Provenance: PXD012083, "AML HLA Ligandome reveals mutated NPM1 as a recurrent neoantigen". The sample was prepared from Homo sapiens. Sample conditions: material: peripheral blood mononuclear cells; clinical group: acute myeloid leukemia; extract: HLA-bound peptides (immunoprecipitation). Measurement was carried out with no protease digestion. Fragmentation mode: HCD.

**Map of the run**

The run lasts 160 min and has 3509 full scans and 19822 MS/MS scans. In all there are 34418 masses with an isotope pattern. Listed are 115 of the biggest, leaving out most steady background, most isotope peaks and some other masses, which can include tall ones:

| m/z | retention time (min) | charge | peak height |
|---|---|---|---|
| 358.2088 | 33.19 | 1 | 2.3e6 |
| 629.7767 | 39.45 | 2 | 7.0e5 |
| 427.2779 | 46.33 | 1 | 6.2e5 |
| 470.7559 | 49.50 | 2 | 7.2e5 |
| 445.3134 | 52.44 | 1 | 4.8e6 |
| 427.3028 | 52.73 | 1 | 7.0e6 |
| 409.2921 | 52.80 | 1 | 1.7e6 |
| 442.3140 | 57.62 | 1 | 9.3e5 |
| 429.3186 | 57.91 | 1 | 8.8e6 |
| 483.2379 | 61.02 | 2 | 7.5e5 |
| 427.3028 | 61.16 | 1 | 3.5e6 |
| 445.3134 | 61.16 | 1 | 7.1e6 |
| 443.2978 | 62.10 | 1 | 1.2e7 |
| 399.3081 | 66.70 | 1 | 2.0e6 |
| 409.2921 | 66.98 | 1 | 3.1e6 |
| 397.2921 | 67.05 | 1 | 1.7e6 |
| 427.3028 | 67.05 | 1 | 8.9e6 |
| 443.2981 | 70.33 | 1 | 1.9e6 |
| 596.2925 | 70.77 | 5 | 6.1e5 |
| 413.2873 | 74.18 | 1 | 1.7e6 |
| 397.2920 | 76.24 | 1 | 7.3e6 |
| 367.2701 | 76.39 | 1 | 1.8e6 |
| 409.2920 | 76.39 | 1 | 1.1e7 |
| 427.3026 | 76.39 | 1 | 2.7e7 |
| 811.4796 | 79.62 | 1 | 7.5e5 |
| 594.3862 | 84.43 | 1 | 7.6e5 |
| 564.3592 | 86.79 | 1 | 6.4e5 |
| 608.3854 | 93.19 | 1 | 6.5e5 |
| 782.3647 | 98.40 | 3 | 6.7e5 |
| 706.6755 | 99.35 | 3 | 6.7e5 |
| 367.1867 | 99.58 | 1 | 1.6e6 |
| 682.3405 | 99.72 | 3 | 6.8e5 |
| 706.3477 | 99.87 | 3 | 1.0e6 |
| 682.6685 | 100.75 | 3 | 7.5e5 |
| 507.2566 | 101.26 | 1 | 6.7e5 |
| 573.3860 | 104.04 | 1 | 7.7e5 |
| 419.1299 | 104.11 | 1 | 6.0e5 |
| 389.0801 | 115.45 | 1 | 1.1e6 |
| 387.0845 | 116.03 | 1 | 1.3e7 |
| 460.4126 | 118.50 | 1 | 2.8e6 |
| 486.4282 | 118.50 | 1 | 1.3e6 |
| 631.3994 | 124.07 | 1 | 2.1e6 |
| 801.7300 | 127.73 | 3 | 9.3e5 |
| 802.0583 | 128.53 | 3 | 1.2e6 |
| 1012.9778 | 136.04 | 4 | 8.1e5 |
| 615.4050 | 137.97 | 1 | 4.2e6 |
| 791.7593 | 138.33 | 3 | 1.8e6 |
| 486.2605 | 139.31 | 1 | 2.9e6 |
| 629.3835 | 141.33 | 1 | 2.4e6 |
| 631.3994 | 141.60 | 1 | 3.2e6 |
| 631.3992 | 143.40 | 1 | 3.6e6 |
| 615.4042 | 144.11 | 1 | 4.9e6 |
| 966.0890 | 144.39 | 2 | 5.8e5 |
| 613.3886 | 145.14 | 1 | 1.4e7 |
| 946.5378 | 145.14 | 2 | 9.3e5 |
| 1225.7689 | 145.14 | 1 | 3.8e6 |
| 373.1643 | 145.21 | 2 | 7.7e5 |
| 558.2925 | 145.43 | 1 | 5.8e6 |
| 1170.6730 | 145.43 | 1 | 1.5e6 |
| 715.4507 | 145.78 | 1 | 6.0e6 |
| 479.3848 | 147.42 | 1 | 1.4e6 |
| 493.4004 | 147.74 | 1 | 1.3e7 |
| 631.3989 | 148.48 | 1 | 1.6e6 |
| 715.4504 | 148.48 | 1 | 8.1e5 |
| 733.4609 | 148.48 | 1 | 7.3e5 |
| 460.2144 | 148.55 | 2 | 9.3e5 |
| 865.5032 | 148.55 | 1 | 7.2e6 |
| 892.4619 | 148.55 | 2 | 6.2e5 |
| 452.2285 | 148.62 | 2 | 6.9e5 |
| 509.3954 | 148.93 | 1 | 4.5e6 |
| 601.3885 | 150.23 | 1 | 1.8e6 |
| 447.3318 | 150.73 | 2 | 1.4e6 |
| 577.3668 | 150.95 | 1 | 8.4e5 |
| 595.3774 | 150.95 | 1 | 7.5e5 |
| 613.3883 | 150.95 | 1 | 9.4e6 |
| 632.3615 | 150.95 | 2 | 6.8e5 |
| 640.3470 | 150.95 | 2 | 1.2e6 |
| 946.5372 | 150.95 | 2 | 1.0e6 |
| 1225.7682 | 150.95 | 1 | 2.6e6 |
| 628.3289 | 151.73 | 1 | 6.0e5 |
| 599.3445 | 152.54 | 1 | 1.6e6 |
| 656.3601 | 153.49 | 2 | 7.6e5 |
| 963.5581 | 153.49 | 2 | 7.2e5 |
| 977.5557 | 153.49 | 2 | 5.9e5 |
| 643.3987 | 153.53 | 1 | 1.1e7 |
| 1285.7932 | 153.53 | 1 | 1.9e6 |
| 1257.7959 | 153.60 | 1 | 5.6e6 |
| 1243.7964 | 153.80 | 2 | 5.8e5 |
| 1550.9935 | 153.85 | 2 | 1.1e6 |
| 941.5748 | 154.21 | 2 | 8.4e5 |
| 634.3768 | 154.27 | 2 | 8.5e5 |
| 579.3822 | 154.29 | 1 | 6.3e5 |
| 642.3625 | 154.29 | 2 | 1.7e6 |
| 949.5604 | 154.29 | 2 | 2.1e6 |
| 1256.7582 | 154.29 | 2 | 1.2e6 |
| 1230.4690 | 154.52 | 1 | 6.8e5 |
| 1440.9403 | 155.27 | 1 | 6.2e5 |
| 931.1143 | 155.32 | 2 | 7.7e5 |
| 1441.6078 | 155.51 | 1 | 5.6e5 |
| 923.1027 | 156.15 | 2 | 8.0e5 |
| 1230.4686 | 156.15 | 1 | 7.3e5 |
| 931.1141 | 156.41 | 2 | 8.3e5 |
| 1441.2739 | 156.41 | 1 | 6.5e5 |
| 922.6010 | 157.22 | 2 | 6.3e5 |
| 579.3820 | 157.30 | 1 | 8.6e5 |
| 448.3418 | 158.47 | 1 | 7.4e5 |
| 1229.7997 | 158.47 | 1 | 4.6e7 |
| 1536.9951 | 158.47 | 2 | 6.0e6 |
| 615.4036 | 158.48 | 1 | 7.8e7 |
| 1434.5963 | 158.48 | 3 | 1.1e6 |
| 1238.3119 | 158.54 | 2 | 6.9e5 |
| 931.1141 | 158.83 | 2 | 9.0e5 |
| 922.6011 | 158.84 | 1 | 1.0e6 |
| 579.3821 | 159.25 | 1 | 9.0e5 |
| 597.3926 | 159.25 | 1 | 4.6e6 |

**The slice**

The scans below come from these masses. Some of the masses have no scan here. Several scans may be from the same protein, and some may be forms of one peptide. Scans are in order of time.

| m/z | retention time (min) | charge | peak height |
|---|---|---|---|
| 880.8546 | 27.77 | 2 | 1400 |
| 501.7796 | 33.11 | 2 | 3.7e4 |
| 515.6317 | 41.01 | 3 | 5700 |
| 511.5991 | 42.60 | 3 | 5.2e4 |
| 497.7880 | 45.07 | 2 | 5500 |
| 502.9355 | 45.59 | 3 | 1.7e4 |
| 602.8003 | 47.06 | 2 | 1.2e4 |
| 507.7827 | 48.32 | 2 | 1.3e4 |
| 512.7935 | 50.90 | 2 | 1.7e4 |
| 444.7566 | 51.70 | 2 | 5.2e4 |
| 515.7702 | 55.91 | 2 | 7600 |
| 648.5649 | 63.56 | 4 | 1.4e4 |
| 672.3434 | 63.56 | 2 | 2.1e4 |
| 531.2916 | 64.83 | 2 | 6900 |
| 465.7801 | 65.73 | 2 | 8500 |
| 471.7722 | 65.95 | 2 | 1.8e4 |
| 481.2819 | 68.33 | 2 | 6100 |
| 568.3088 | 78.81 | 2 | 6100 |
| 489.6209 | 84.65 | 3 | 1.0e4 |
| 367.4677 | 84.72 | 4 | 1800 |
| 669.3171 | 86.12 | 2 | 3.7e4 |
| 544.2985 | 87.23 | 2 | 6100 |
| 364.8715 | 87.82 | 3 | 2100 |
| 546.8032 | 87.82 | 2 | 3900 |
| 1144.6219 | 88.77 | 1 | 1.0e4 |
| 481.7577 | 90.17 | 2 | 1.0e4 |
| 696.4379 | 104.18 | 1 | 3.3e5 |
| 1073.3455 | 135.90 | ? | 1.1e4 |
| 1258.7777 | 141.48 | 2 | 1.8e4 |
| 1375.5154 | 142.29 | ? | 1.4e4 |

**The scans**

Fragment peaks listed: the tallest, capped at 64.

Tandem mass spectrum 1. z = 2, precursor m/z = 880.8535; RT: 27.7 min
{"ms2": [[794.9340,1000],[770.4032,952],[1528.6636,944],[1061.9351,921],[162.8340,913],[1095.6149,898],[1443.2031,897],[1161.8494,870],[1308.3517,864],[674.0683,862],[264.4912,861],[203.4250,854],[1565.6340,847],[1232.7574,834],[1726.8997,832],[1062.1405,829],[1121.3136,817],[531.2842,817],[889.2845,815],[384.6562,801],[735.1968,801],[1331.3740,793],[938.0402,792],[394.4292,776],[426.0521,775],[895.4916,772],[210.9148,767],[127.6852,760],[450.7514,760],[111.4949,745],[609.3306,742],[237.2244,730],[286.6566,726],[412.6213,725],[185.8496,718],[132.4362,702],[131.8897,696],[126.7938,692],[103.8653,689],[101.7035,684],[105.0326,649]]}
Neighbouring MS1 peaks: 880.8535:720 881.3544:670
First choice: no peptide assigned

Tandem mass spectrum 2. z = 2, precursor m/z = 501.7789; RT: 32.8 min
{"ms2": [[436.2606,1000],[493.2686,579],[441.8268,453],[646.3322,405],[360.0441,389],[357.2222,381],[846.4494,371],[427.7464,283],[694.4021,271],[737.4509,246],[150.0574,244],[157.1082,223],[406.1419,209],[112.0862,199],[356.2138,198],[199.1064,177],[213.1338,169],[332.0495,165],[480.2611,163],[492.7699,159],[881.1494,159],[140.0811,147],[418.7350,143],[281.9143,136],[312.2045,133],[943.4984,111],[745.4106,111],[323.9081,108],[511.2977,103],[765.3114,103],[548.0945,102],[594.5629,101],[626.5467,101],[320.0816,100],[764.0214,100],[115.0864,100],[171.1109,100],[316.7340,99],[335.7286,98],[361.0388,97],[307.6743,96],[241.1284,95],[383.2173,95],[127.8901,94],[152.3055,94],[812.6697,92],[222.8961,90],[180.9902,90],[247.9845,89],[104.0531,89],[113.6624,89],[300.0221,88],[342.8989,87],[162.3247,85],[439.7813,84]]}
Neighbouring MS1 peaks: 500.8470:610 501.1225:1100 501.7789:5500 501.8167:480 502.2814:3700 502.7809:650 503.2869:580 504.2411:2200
First choice: no peptide assigned

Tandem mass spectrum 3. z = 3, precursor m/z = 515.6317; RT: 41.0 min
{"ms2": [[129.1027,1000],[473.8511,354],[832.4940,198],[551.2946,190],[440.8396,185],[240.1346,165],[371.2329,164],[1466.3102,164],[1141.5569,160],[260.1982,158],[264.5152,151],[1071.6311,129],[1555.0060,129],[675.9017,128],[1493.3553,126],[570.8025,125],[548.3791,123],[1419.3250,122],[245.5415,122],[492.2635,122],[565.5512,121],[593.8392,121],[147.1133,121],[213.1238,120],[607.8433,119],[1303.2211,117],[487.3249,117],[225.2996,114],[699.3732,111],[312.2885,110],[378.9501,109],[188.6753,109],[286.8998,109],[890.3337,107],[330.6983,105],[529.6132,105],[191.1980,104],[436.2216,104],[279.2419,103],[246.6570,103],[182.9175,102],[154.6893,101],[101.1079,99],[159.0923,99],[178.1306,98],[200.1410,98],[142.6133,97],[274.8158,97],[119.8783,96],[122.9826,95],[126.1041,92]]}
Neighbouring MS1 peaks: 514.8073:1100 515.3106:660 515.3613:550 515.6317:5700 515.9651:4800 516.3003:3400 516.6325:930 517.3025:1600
First choice: unidentified

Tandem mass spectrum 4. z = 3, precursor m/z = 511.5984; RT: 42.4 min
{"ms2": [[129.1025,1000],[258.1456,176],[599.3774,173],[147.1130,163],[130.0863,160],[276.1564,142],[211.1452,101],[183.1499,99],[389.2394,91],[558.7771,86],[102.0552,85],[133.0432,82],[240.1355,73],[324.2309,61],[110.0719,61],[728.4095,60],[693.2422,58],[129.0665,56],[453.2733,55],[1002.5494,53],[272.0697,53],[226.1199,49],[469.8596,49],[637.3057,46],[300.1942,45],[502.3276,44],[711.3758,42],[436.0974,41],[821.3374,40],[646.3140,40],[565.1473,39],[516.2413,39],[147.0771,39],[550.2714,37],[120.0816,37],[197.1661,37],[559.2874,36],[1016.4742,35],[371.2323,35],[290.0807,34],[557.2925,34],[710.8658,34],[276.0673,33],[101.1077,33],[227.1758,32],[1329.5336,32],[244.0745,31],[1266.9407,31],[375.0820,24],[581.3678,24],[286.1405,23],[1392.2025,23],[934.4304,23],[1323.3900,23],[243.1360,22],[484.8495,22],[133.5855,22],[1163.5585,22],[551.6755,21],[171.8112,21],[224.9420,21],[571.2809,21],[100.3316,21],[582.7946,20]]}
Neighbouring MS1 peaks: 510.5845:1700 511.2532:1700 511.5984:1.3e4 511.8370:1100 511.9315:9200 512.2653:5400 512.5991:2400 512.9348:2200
First choice: QLQGCQMEILELK
Confidence in the match: 0.80
Other possibilities: QLQGCQMEILLEK (prob. 0.10)
Two adjacent residues could be the other way round.
Labelled peaks (top candidate): 147.1130: y1; 389.2394: y3; 502.3276: y4; 1163.5585: y10; 646.3140: y11^2; 129.1025: y1-H2O; 130.0863: y1-NH3; 371.2323: y3-H2O; 637.3057: y11-H2O^2; 101.1077: imm(K); 102.0552: imm(E)

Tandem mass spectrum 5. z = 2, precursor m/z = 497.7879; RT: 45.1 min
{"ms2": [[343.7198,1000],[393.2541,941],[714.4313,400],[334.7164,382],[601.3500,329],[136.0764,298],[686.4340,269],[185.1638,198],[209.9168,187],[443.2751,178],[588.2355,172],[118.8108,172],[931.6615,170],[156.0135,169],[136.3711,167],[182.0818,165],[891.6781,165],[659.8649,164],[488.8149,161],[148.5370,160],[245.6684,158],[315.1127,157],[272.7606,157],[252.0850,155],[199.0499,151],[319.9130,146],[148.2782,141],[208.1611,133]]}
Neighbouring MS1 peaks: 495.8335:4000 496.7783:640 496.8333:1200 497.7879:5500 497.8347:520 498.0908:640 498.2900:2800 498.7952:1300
First choice: RSAKASLVY
Confidence in the match: 0.98
Other possibilities: -
Labelled peaks: 182.0818: y1; 443.2751: b4; 601.3500: b6; 714.4313: b7; 686.4340: a7; 136.0764: imm(Y)

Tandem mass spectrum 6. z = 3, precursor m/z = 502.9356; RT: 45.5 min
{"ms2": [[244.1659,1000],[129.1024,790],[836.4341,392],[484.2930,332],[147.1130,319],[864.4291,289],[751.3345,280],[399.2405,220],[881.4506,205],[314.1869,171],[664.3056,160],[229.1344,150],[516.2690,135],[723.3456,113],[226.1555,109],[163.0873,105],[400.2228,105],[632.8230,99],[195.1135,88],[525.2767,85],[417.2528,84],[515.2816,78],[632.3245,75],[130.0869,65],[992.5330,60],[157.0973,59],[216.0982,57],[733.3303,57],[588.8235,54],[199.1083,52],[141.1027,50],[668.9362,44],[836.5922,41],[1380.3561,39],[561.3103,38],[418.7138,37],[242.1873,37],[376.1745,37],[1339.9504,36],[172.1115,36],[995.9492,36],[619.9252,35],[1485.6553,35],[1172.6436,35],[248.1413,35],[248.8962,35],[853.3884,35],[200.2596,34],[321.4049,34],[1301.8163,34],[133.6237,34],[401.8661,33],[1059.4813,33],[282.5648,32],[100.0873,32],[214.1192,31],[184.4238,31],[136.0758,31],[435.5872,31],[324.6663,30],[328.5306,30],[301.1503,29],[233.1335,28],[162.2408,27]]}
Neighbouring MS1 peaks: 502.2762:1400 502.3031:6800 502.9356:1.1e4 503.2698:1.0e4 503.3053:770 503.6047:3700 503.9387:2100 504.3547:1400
First choice: SQRYESLKGVDPK
Confidence in the match: 0.99
Other possibilities: -
Labelled peaks: 147.1130: y1; 244.1659: y2; 515.2816: y5; 216.0982: b2; 664.3056: b5; 751.3345: b6; 376.1745: b6^2; 864.4291: b7; 992.5330: b8; 525.2767: b9^2; 632.3245: b11^2; 129.1024: y1-H2O; 130.0869: y1-NH3; 226.1555: y2-H2O; 733.3303: b6-H2O; 516.2690: b9-H2O^2; 723.3456: a6; 400.2228: int. KGVD; 136.0758: imm(Y); 632.8230: b11^2+i

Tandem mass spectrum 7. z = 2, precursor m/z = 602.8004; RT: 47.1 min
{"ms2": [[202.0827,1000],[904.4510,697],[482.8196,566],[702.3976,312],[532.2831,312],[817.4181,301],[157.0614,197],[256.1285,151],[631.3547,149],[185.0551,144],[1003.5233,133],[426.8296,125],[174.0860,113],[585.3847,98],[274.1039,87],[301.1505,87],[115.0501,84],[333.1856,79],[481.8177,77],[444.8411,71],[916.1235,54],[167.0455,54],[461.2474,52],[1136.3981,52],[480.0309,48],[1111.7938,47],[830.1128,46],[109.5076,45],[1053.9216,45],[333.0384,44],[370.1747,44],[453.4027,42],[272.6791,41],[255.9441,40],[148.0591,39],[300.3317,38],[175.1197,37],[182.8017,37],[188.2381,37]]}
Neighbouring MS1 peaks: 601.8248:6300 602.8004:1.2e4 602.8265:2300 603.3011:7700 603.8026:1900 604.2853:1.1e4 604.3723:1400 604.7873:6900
First choice: NSVSDQEAAKR
Confidence in the match: 0.99
Other possibilities: -
Labelled peaks: 175.1197: y1; 702.3976: y6; 817.4181: y7; 904.4510: y8; 1003.5233: y9; 202.0827: b2; 301.1505: b3; 185.0551: b2-NH3; 370.1747: b4-H2O; 174.0860: a2

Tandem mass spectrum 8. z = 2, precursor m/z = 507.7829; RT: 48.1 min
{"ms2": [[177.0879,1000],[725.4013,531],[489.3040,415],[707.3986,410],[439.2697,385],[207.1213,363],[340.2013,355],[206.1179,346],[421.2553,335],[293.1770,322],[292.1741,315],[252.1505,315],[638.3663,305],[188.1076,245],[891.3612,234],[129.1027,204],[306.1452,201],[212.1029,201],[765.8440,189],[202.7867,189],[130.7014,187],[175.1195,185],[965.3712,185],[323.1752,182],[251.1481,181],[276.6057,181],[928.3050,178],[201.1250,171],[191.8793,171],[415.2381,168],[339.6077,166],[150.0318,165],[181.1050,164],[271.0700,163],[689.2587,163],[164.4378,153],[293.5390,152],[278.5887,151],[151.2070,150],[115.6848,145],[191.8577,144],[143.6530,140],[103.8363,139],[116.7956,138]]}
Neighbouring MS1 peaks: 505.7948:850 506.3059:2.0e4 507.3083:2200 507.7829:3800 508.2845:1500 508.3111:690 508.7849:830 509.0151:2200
First choice: NPKVQASLSA
Confidence in the match: 0.99
Other possibilities: -
Labelled peaks: 177.0879: y2; 212.1029: b2; 340.2013: b3; 439.2697: b4; 638.3663: b6; 725.4013: b7; 323.1752: b3-NH3; 421.2553: b4-H2O; 707.3986: b7-H2O

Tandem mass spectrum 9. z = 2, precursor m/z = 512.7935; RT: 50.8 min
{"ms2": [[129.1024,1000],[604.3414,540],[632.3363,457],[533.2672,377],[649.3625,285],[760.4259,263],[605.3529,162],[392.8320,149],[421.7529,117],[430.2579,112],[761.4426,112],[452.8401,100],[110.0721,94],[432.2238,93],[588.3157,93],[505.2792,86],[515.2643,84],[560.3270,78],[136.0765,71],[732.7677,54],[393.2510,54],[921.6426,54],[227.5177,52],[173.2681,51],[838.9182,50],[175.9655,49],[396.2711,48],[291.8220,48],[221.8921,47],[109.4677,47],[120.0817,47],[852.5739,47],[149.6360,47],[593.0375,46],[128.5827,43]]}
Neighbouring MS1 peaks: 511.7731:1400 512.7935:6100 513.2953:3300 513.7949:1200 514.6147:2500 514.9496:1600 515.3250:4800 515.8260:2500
First choice: RSSTTVKVF
Confidence in the match: 0.99
Other possibilities: -
Labelled peaks: 393.2510: y3; 432.2238: b4; 533.2672: b5; 632.3363: b6; 760.4259: b7; 430.2579: b8^2; 515.2643: b5-H2O; 604.3414: a6; 120.0817: imm(F)

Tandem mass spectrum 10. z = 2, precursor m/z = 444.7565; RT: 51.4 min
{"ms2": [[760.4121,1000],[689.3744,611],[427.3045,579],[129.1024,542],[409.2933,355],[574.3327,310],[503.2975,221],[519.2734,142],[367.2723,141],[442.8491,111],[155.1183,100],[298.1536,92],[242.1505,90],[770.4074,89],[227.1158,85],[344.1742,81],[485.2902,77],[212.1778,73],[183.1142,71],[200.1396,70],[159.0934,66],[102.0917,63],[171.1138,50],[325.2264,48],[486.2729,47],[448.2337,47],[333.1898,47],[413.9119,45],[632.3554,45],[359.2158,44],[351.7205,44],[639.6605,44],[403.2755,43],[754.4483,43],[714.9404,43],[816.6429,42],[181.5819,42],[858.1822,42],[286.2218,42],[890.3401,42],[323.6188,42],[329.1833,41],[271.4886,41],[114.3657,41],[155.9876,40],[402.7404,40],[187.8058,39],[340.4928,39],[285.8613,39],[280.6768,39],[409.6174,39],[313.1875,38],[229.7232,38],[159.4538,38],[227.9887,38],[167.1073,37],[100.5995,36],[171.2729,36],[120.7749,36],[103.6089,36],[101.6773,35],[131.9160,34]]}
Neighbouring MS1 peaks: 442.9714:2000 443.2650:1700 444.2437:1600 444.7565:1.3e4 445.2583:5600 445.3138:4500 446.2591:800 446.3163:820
First choice: KAGLASRW
Confidence in the match: 0.99
Other possibilities: -
Labelled peaks: 448.2337: y3; 519.2734: y4; 632.3554: y5; 689.3744: y6; 760.4121: y7; 200.1396: b2; 344.1742: y2-NH3; 183.1142: b2-NH3; 242.1505: int. AGL; 313.1875: int. AGLA; 329.1833: int. GLAS; 159.0934: imm(W)

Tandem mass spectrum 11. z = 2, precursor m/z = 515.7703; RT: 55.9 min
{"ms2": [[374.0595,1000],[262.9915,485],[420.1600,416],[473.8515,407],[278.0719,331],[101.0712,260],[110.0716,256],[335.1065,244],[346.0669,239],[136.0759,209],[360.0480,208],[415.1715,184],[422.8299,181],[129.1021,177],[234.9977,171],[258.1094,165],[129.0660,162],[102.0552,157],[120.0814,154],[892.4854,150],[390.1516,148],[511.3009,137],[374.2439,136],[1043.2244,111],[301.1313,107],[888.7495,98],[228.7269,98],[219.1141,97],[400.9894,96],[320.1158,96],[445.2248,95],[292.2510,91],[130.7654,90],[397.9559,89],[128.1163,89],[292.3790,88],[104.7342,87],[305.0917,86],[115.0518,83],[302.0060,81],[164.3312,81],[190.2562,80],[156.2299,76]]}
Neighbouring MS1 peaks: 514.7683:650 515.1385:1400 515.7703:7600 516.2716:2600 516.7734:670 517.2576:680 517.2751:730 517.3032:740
First choice: unidentified

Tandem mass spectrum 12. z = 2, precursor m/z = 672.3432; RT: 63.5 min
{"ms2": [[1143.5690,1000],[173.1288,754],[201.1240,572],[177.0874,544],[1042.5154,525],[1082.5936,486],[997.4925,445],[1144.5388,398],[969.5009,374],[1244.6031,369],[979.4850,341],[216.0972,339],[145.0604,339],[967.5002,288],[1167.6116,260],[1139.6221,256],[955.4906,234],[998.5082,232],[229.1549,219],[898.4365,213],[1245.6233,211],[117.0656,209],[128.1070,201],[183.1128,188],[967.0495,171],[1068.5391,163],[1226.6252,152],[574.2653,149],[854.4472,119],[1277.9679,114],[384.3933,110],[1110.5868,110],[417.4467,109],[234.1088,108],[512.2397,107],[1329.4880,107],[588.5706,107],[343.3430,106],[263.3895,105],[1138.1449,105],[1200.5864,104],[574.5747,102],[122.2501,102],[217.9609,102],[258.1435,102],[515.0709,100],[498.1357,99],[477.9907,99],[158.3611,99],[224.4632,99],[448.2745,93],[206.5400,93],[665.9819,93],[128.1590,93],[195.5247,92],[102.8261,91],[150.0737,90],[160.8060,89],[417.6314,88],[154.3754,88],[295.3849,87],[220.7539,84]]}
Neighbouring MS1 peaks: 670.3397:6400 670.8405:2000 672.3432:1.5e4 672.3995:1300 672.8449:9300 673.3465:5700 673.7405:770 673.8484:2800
First choice: VTTSTRTYSLGSA
Confidence in the match: 0.99
Other possibilities: -
Labelled peaks: 177.0874: y2; 234.1088: y3; 854.4472: y8; 955.4906: y9; 1042.5154: y10; 1143.5690: y11; 1244.6031: y12; 201.1240: b2; 997.4925: b9; 1110.5868: b10; 1167.6116: b11; 216.0972: y3-H2O; 1226.6252: y12-H2O; 183.1128: b2-H2O; 979.4850: b9-H2O; 173.1288: a2; 969.5009: a9; 1082.5936: a10; 117.0656: int. GS-CO; 145.0604: int. GS; 258.1435: int. SLG

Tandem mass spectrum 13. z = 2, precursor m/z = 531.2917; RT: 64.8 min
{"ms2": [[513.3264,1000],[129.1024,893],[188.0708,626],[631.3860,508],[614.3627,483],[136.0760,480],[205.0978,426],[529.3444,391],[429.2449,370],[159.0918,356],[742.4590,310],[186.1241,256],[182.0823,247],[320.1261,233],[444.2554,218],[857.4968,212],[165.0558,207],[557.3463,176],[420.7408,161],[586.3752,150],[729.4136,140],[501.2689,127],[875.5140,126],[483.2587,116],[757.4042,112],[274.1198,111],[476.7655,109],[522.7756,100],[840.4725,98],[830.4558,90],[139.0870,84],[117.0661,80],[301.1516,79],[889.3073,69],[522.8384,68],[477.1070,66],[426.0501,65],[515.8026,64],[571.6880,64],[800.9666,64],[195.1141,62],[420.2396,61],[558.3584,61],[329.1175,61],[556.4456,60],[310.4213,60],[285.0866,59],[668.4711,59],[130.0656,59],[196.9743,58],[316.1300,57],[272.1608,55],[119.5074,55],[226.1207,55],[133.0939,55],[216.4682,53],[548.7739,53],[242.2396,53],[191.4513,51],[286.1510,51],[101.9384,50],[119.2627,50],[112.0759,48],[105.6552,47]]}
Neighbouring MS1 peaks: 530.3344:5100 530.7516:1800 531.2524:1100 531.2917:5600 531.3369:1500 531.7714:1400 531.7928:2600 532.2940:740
First choice: RVTSLGKDW
Confidence in the match: 0.99
Other possibilities: -
Labelled peaks: 205.0978: y1; 320.1261: y2; 444.2554: b4; 557.3463: b5; 614.3627: b6; 742.4590: b7; 857.4968: b8; 429.2449: b8^2; 301.1516: y5-NH3^2; 840.4725: b8-NH3; 420.2396: b8-H2O^2; 529.3444: a5; 522.7756: prec-NH3^2; 159.0918: imm(W)

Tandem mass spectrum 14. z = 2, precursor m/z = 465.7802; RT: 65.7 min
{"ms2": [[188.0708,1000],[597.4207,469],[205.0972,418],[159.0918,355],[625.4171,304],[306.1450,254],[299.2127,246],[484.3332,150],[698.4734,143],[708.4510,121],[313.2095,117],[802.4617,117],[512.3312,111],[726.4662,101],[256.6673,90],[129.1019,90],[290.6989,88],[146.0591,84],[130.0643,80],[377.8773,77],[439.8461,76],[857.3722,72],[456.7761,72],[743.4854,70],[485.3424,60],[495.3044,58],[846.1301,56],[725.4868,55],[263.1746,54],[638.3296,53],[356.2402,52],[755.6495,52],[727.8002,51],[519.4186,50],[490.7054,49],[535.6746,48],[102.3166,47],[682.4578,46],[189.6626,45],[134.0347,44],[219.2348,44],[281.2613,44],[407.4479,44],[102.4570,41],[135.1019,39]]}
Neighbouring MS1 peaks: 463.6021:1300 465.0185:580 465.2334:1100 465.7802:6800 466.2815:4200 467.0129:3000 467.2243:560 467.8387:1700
First choice: KVRGALTW
Confidence in the match: 0.95
Other possibilities: -
Labelled peaks: 205.0972: y1; 306.1450: y2; 802.4617: y7; 512.3312: b5; 256.6673: b5^2; 625.4171: b6; 313.2095: b6^2; 726.4662: b7; 495.3044: b5-NH3; 708.4510: b7-H2O; 484.3332: a5; 597.4207: a6; 456.7761: prec-H2O^2; 159.0918: imm(W)

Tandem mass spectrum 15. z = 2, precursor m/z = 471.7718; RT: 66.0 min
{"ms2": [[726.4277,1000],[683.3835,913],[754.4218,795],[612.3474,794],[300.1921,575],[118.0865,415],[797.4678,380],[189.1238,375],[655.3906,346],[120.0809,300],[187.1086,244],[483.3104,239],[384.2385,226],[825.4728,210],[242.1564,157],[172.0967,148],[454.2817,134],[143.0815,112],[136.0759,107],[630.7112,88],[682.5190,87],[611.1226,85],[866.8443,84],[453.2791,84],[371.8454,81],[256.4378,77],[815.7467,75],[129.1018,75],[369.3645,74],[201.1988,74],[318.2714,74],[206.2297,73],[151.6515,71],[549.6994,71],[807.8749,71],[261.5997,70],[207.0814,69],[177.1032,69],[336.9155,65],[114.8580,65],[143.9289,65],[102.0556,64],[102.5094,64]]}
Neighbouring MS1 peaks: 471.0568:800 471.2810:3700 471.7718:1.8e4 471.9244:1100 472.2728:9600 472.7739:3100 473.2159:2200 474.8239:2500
First choice: RNIVEAAAV
Confidence in the match: 0.99
Other possibilities: -
Labelled peaks: 118.0865: y1; 189.1238: y2; 384.2385: b3; 242.1564: b4^2; 612.3474: b5; 683.3835: b6; 754.4218: b7; 655.3906: a6; 726.4277: a7; 143.0815: int. AA; 102.0556: imm(E)

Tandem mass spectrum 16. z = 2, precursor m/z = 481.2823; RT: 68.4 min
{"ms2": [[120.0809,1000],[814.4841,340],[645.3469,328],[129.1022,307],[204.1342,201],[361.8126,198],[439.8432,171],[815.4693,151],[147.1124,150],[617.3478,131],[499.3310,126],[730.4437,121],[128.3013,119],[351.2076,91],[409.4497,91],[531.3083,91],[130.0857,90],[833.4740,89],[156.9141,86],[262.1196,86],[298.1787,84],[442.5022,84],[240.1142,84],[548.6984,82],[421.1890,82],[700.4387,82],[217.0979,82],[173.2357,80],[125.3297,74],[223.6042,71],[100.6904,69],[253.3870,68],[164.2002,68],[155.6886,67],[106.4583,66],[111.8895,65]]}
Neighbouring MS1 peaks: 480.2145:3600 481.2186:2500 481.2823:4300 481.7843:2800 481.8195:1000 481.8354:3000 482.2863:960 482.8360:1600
First choice: FNIRNIGK
Confidence in the match: 0.99
Other possibilities: -
Labelled peaks: 147.1124: y1; 204.1342: y2; 700.4387: y6; 814.4841: y7; 262.1196: b2; 531.3083: b4; 645.3469: b5; 129.1022: y1-H2O; 130.0857: y1-NH3; 617.3478: a5; 120.0809: imm(F)

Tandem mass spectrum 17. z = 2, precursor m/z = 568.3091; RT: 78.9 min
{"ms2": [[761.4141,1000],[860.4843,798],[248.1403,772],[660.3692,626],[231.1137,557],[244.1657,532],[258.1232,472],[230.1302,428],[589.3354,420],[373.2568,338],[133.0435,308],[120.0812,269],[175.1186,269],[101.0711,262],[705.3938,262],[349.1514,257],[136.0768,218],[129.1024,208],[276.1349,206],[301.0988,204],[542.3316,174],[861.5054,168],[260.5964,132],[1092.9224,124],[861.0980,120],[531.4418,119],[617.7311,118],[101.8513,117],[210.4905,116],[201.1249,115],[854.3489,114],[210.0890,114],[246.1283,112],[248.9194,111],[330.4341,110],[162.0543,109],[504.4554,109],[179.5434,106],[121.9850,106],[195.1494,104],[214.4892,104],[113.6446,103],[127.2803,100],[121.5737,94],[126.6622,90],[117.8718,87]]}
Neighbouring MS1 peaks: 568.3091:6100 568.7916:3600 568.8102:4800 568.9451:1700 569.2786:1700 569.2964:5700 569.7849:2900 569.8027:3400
First choice: QFVTATDVVR
Confidence in the match: 0.99
Other possibilities: -
Labelled peaks: 175.1186: y1; 373.2568: y3; 589.3354: y5; 660.3692: y6; 761.4141: y7; 860.4843: y8; 276.1349: b2; 258.1232: b2-H2O; 101.0711: a1; 248.1403: a2; 201.1249: int. VT; 120.0812: imm(F)

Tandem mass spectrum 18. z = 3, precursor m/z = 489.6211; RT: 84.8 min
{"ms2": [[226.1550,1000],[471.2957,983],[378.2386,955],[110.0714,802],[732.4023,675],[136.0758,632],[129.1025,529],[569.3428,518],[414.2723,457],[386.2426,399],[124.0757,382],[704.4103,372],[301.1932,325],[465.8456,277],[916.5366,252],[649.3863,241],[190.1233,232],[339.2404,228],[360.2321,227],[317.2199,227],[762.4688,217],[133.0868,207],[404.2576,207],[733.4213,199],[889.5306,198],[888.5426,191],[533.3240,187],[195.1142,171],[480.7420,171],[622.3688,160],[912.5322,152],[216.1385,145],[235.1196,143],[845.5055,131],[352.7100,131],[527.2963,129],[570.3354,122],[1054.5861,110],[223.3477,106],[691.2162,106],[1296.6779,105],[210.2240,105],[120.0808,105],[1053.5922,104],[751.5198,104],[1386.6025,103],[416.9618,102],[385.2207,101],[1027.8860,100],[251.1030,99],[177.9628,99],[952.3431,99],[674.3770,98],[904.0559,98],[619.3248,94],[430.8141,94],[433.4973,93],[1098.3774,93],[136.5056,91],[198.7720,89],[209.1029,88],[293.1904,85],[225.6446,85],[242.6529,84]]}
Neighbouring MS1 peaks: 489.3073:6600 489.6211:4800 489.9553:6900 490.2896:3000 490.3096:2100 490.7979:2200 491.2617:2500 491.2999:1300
First choice: LDRLAYIAHPKLG
Confidence in the match: 0.99
Other possibilities: -
Labelled peaks: 317.2199: y3; 414.2723: y4; 622.3688: y6; 385.2207: b3; 569.3428: b5; 732.4023: b6; 916.5366: b8; 1053.5922: b9; 527.2963: b9^2; 704.4103: a6; 339.2404: int. PKL; 110.0714: imm(H); 136.0758: imm(Y)

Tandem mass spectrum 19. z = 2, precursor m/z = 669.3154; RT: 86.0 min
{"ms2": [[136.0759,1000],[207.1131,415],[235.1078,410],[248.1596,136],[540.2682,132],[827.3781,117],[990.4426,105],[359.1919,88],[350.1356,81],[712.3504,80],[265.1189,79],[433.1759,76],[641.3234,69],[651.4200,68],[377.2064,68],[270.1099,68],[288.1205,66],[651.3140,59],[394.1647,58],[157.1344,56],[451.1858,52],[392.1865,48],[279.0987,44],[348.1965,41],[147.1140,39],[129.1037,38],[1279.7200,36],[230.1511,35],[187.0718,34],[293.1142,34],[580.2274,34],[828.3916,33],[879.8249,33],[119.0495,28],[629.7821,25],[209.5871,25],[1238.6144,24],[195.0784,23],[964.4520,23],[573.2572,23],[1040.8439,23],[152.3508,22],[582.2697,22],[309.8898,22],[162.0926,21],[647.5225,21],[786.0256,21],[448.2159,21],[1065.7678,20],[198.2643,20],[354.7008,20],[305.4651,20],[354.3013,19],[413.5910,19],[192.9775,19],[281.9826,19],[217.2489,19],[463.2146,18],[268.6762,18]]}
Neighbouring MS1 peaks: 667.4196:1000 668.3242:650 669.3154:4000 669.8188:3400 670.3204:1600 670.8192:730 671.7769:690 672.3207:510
First choice: YALYDATYETK
Confidence in the match: 0.99
Other possibilities: -
Labelled peaks: 147.1140: y1; 248.1596: y2; 377.2064: y3; 540.2682: y4; 641.3234: y5; 712.3504: y6; 827.3781: y7; 990.4426: y8; 235.1078: b2; 348.1965: b3; 129.1037: y1-H2O; 230.1511: y2-H2O; 359.1919: y3-H2O; 207.1131: a2; 187.0718: int. DA; 265.1189: int. TY; 270.1099: int. DAT-H2O; 279.0987: int. YD; 288.1205: int. DAT; 293.1142: int. YE; 350.1356: int. YDA; 394.1647: int. TYE; 451.1858: int. YDAT; 136.0759: imm(Y)

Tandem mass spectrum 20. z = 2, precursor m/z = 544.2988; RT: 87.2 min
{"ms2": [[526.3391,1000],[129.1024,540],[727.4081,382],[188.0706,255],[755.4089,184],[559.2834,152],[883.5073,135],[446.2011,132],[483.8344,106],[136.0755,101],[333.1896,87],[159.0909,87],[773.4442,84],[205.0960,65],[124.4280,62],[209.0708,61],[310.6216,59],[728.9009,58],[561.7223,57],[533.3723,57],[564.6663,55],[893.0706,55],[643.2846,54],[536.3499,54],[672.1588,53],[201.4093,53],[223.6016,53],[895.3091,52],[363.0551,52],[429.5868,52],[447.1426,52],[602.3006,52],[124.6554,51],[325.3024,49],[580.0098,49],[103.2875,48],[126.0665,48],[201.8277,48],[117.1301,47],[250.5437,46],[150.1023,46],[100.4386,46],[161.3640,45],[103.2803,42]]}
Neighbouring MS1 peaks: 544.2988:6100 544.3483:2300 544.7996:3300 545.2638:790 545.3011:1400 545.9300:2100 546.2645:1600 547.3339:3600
First choice: DSSRLPVKW
Confidence in the match: 0.98
Other possibilities: -
Labelled peaks: 205.0960: y1; 333.1896: y2; 446.2011: b4; 223.6016: b4^2; 559.2834: b5; 755.4089: b7; 883.5073: b8; 727.4081: a7; 159.0909: imm(W)

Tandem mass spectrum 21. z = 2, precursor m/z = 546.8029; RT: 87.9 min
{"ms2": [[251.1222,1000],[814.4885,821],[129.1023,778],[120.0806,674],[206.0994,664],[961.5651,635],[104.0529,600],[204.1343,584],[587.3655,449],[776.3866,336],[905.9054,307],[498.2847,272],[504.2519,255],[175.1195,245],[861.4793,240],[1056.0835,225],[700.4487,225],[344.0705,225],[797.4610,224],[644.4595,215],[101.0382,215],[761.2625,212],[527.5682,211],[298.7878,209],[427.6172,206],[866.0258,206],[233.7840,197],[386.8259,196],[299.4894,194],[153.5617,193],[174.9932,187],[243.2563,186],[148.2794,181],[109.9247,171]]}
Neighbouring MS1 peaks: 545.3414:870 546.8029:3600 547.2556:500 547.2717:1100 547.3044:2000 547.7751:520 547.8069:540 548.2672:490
Compared with scan 16, this peptide measures about 131.04 Da heavier. The peaks in common include that scan's y2, y6 and y7. Shifted by that mass: that scan's b5 to 776.3866 (b6 here).
First choice: MFNIRNIGK
Confidence in the match: 0.99
Other possibilities: -
Labelled peaks: 204.1343: y2; 587.3655: y5; 700.4487: y6; 814.4885: y7; 961.5651: y8; 776.3866: b6; 129.1023: y1-H2O; 797.4610: y7-NH3; 251.1222: a2; 104.0529: imm(M); 120.0806: imm(F)

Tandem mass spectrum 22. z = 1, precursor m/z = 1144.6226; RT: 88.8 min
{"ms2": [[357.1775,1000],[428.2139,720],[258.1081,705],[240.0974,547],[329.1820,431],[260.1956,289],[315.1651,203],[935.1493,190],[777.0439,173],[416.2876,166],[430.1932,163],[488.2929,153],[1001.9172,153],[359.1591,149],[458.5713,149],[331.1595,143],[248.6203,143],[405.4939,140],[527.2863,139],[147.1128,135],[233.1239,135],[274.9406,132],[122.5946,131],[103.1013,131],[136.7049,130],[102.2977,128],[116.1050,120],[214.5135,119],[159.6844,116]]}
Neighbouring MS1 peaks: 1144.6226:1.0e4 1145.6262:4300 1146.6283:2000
First choice: (+42.01)-ASGVAVSDGVIK
Confidence in the match: 0.99
Other possibilities: -
Labelled peaks: 147.1128: y1; 260.1956: y2; 416.2876: y4; 258.1081: b3; 357.1775: b4; 428.2139: b5; 527.2863: b6; 329.1820: a4; 315.1651: int. SGVA; 359.1591: int. VSDG

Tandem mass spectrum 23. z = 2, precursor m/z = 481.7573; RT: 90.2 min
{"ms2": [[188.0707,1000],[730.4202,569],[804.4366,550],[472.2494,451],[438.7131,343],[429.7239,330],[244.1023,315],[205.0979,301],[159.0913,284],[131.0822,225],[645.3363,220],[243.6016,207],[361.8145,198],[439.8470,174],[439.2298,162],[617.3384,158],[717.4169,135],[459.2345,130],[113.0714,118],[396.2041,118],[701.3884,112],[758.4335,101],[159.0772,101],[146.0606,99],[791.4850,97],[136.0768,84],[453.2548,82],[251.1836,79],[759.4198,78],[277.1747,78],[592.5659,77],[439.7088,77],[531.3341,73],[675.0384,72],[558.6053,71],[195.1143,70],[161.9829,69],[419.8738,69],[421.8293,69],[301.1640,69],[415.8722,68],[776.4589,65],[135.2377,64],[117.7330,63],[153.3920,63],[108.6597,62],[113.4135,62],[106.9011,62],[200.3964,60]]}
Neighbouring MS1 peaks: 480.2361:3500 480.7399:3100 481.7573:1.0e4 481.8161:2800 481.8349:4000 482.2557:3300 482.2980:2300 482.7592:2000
First choice: GTSGRVSLW
Confidence in the match: 0.99
Other possibilities: -
Labelled peaks: 205.0979: y1; 717.4169: y6; 804.4366: y7; 453.2548: y8^2; 159.0772: b2; 459.2345: b5; 645.3363: b7; 131.0822: a2; 617.3384: a7; 301.1640: int. SGR; 159.0913: imm(W)

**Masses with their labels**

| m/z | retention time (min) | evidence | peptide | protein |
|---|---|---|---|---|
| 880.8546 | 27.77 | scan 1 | unassigned | - |
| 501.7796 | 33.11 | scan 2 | unassigned | - |
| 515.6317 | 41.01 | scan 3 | unassigned | - |
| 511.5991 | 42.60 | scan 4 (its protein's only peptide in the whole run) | QLQGCQMEILELK (uncertain) | KRT40 (or a close relative), if the peptide is right (rests on one peptide) |
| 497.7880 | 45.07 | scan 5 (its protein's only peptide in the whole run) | RSAKASLVY | PRR12 (rests on one peptide) |
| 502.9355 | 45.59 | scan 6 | SQRYESLKGVDPK | RPL29 |
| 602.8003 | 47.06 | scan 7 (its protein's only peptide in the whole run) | NSVSDQEAAKR | GBA3 (rests on one peptide) |
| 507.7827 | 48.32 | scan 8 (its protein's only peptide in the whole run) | NPKVQASLSA | BTF3L4 (rests on one peptide) |
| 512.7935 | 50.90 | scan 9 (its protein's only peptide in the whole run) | RSSTTVKVF | CD96 (rests on one peptide) |
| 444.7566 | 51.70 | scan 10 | KAGLASRW | APBB1IP |
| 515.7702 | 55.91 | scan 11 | unassigned | - |
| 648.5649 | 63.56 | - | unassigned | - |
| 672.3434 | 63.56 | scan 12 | VTTSTRTYSLGSA | VIM |
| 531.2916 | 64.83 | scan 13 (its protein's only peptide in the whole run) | RVTSLGKDW | CRIP1 (rests on one peptide) |
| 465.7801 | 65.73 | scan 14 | KVRGALTW | RNASEH2C |
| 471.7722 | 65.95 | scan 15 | RNIVEAAAV | RPS26 (or a close relative) |
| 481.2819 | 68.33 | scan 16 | FNIRNIGK | RPS3A |
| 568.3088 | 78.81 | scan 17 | QFVTATDVVR | LCP1 |
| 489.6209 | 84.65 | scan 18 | LDRLAYIAHPKLG | RPL29 |
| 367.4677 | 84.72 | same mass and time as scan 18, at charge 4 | LDRLAYIAHPKLG | RPL29 |
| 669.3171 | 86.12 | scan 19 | YALYDATYETK | CFL1 (or a close relative) |
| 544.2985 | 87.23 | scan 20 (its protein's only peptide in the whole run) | DSSRLPVKW | MATK (rests on one peptide) |
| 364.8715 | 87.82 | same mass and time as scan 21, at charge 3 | MFNIRNIGK | RPS3A |
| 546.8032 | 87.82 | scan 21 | MFNIRNIGK | RPS3A |
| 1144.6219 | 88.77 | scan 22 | (+42.01)-ASGVAVSDGVIK | CFL1 |
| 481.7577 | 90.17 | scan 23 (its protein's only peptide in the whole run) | GTSGRVSLW | VPS13B (rests on one peptide) |
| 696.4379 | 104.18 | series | likely a PEG-type polymer or detergent, in a series 44.026 Da apart in neutral mass | - |
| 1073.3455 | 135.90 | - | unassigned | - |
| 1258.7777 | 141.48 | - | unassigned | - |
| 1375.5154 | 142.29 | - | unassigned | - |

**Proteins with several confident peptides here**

- Scans 6 and 18: 2 peptides of Large ribosomal subunit protein eL29 (RPL29, P47914). These scans cover residues 26-38 and 93-105 of its 159 residues.
- Scans 16 and 21: 2 peptides of Small ribosomal subunit protein eS1 (RPS3A, P61247). These scans cover residues 38-46 of its 264 residues.
- Scans 19 and 22: 2 peptides of Cofilin-1 (CFL1, P23528). These scans cover residues 2-13 and 82-92 of its 166 residues. 1 of the peptides could also come from a close relative.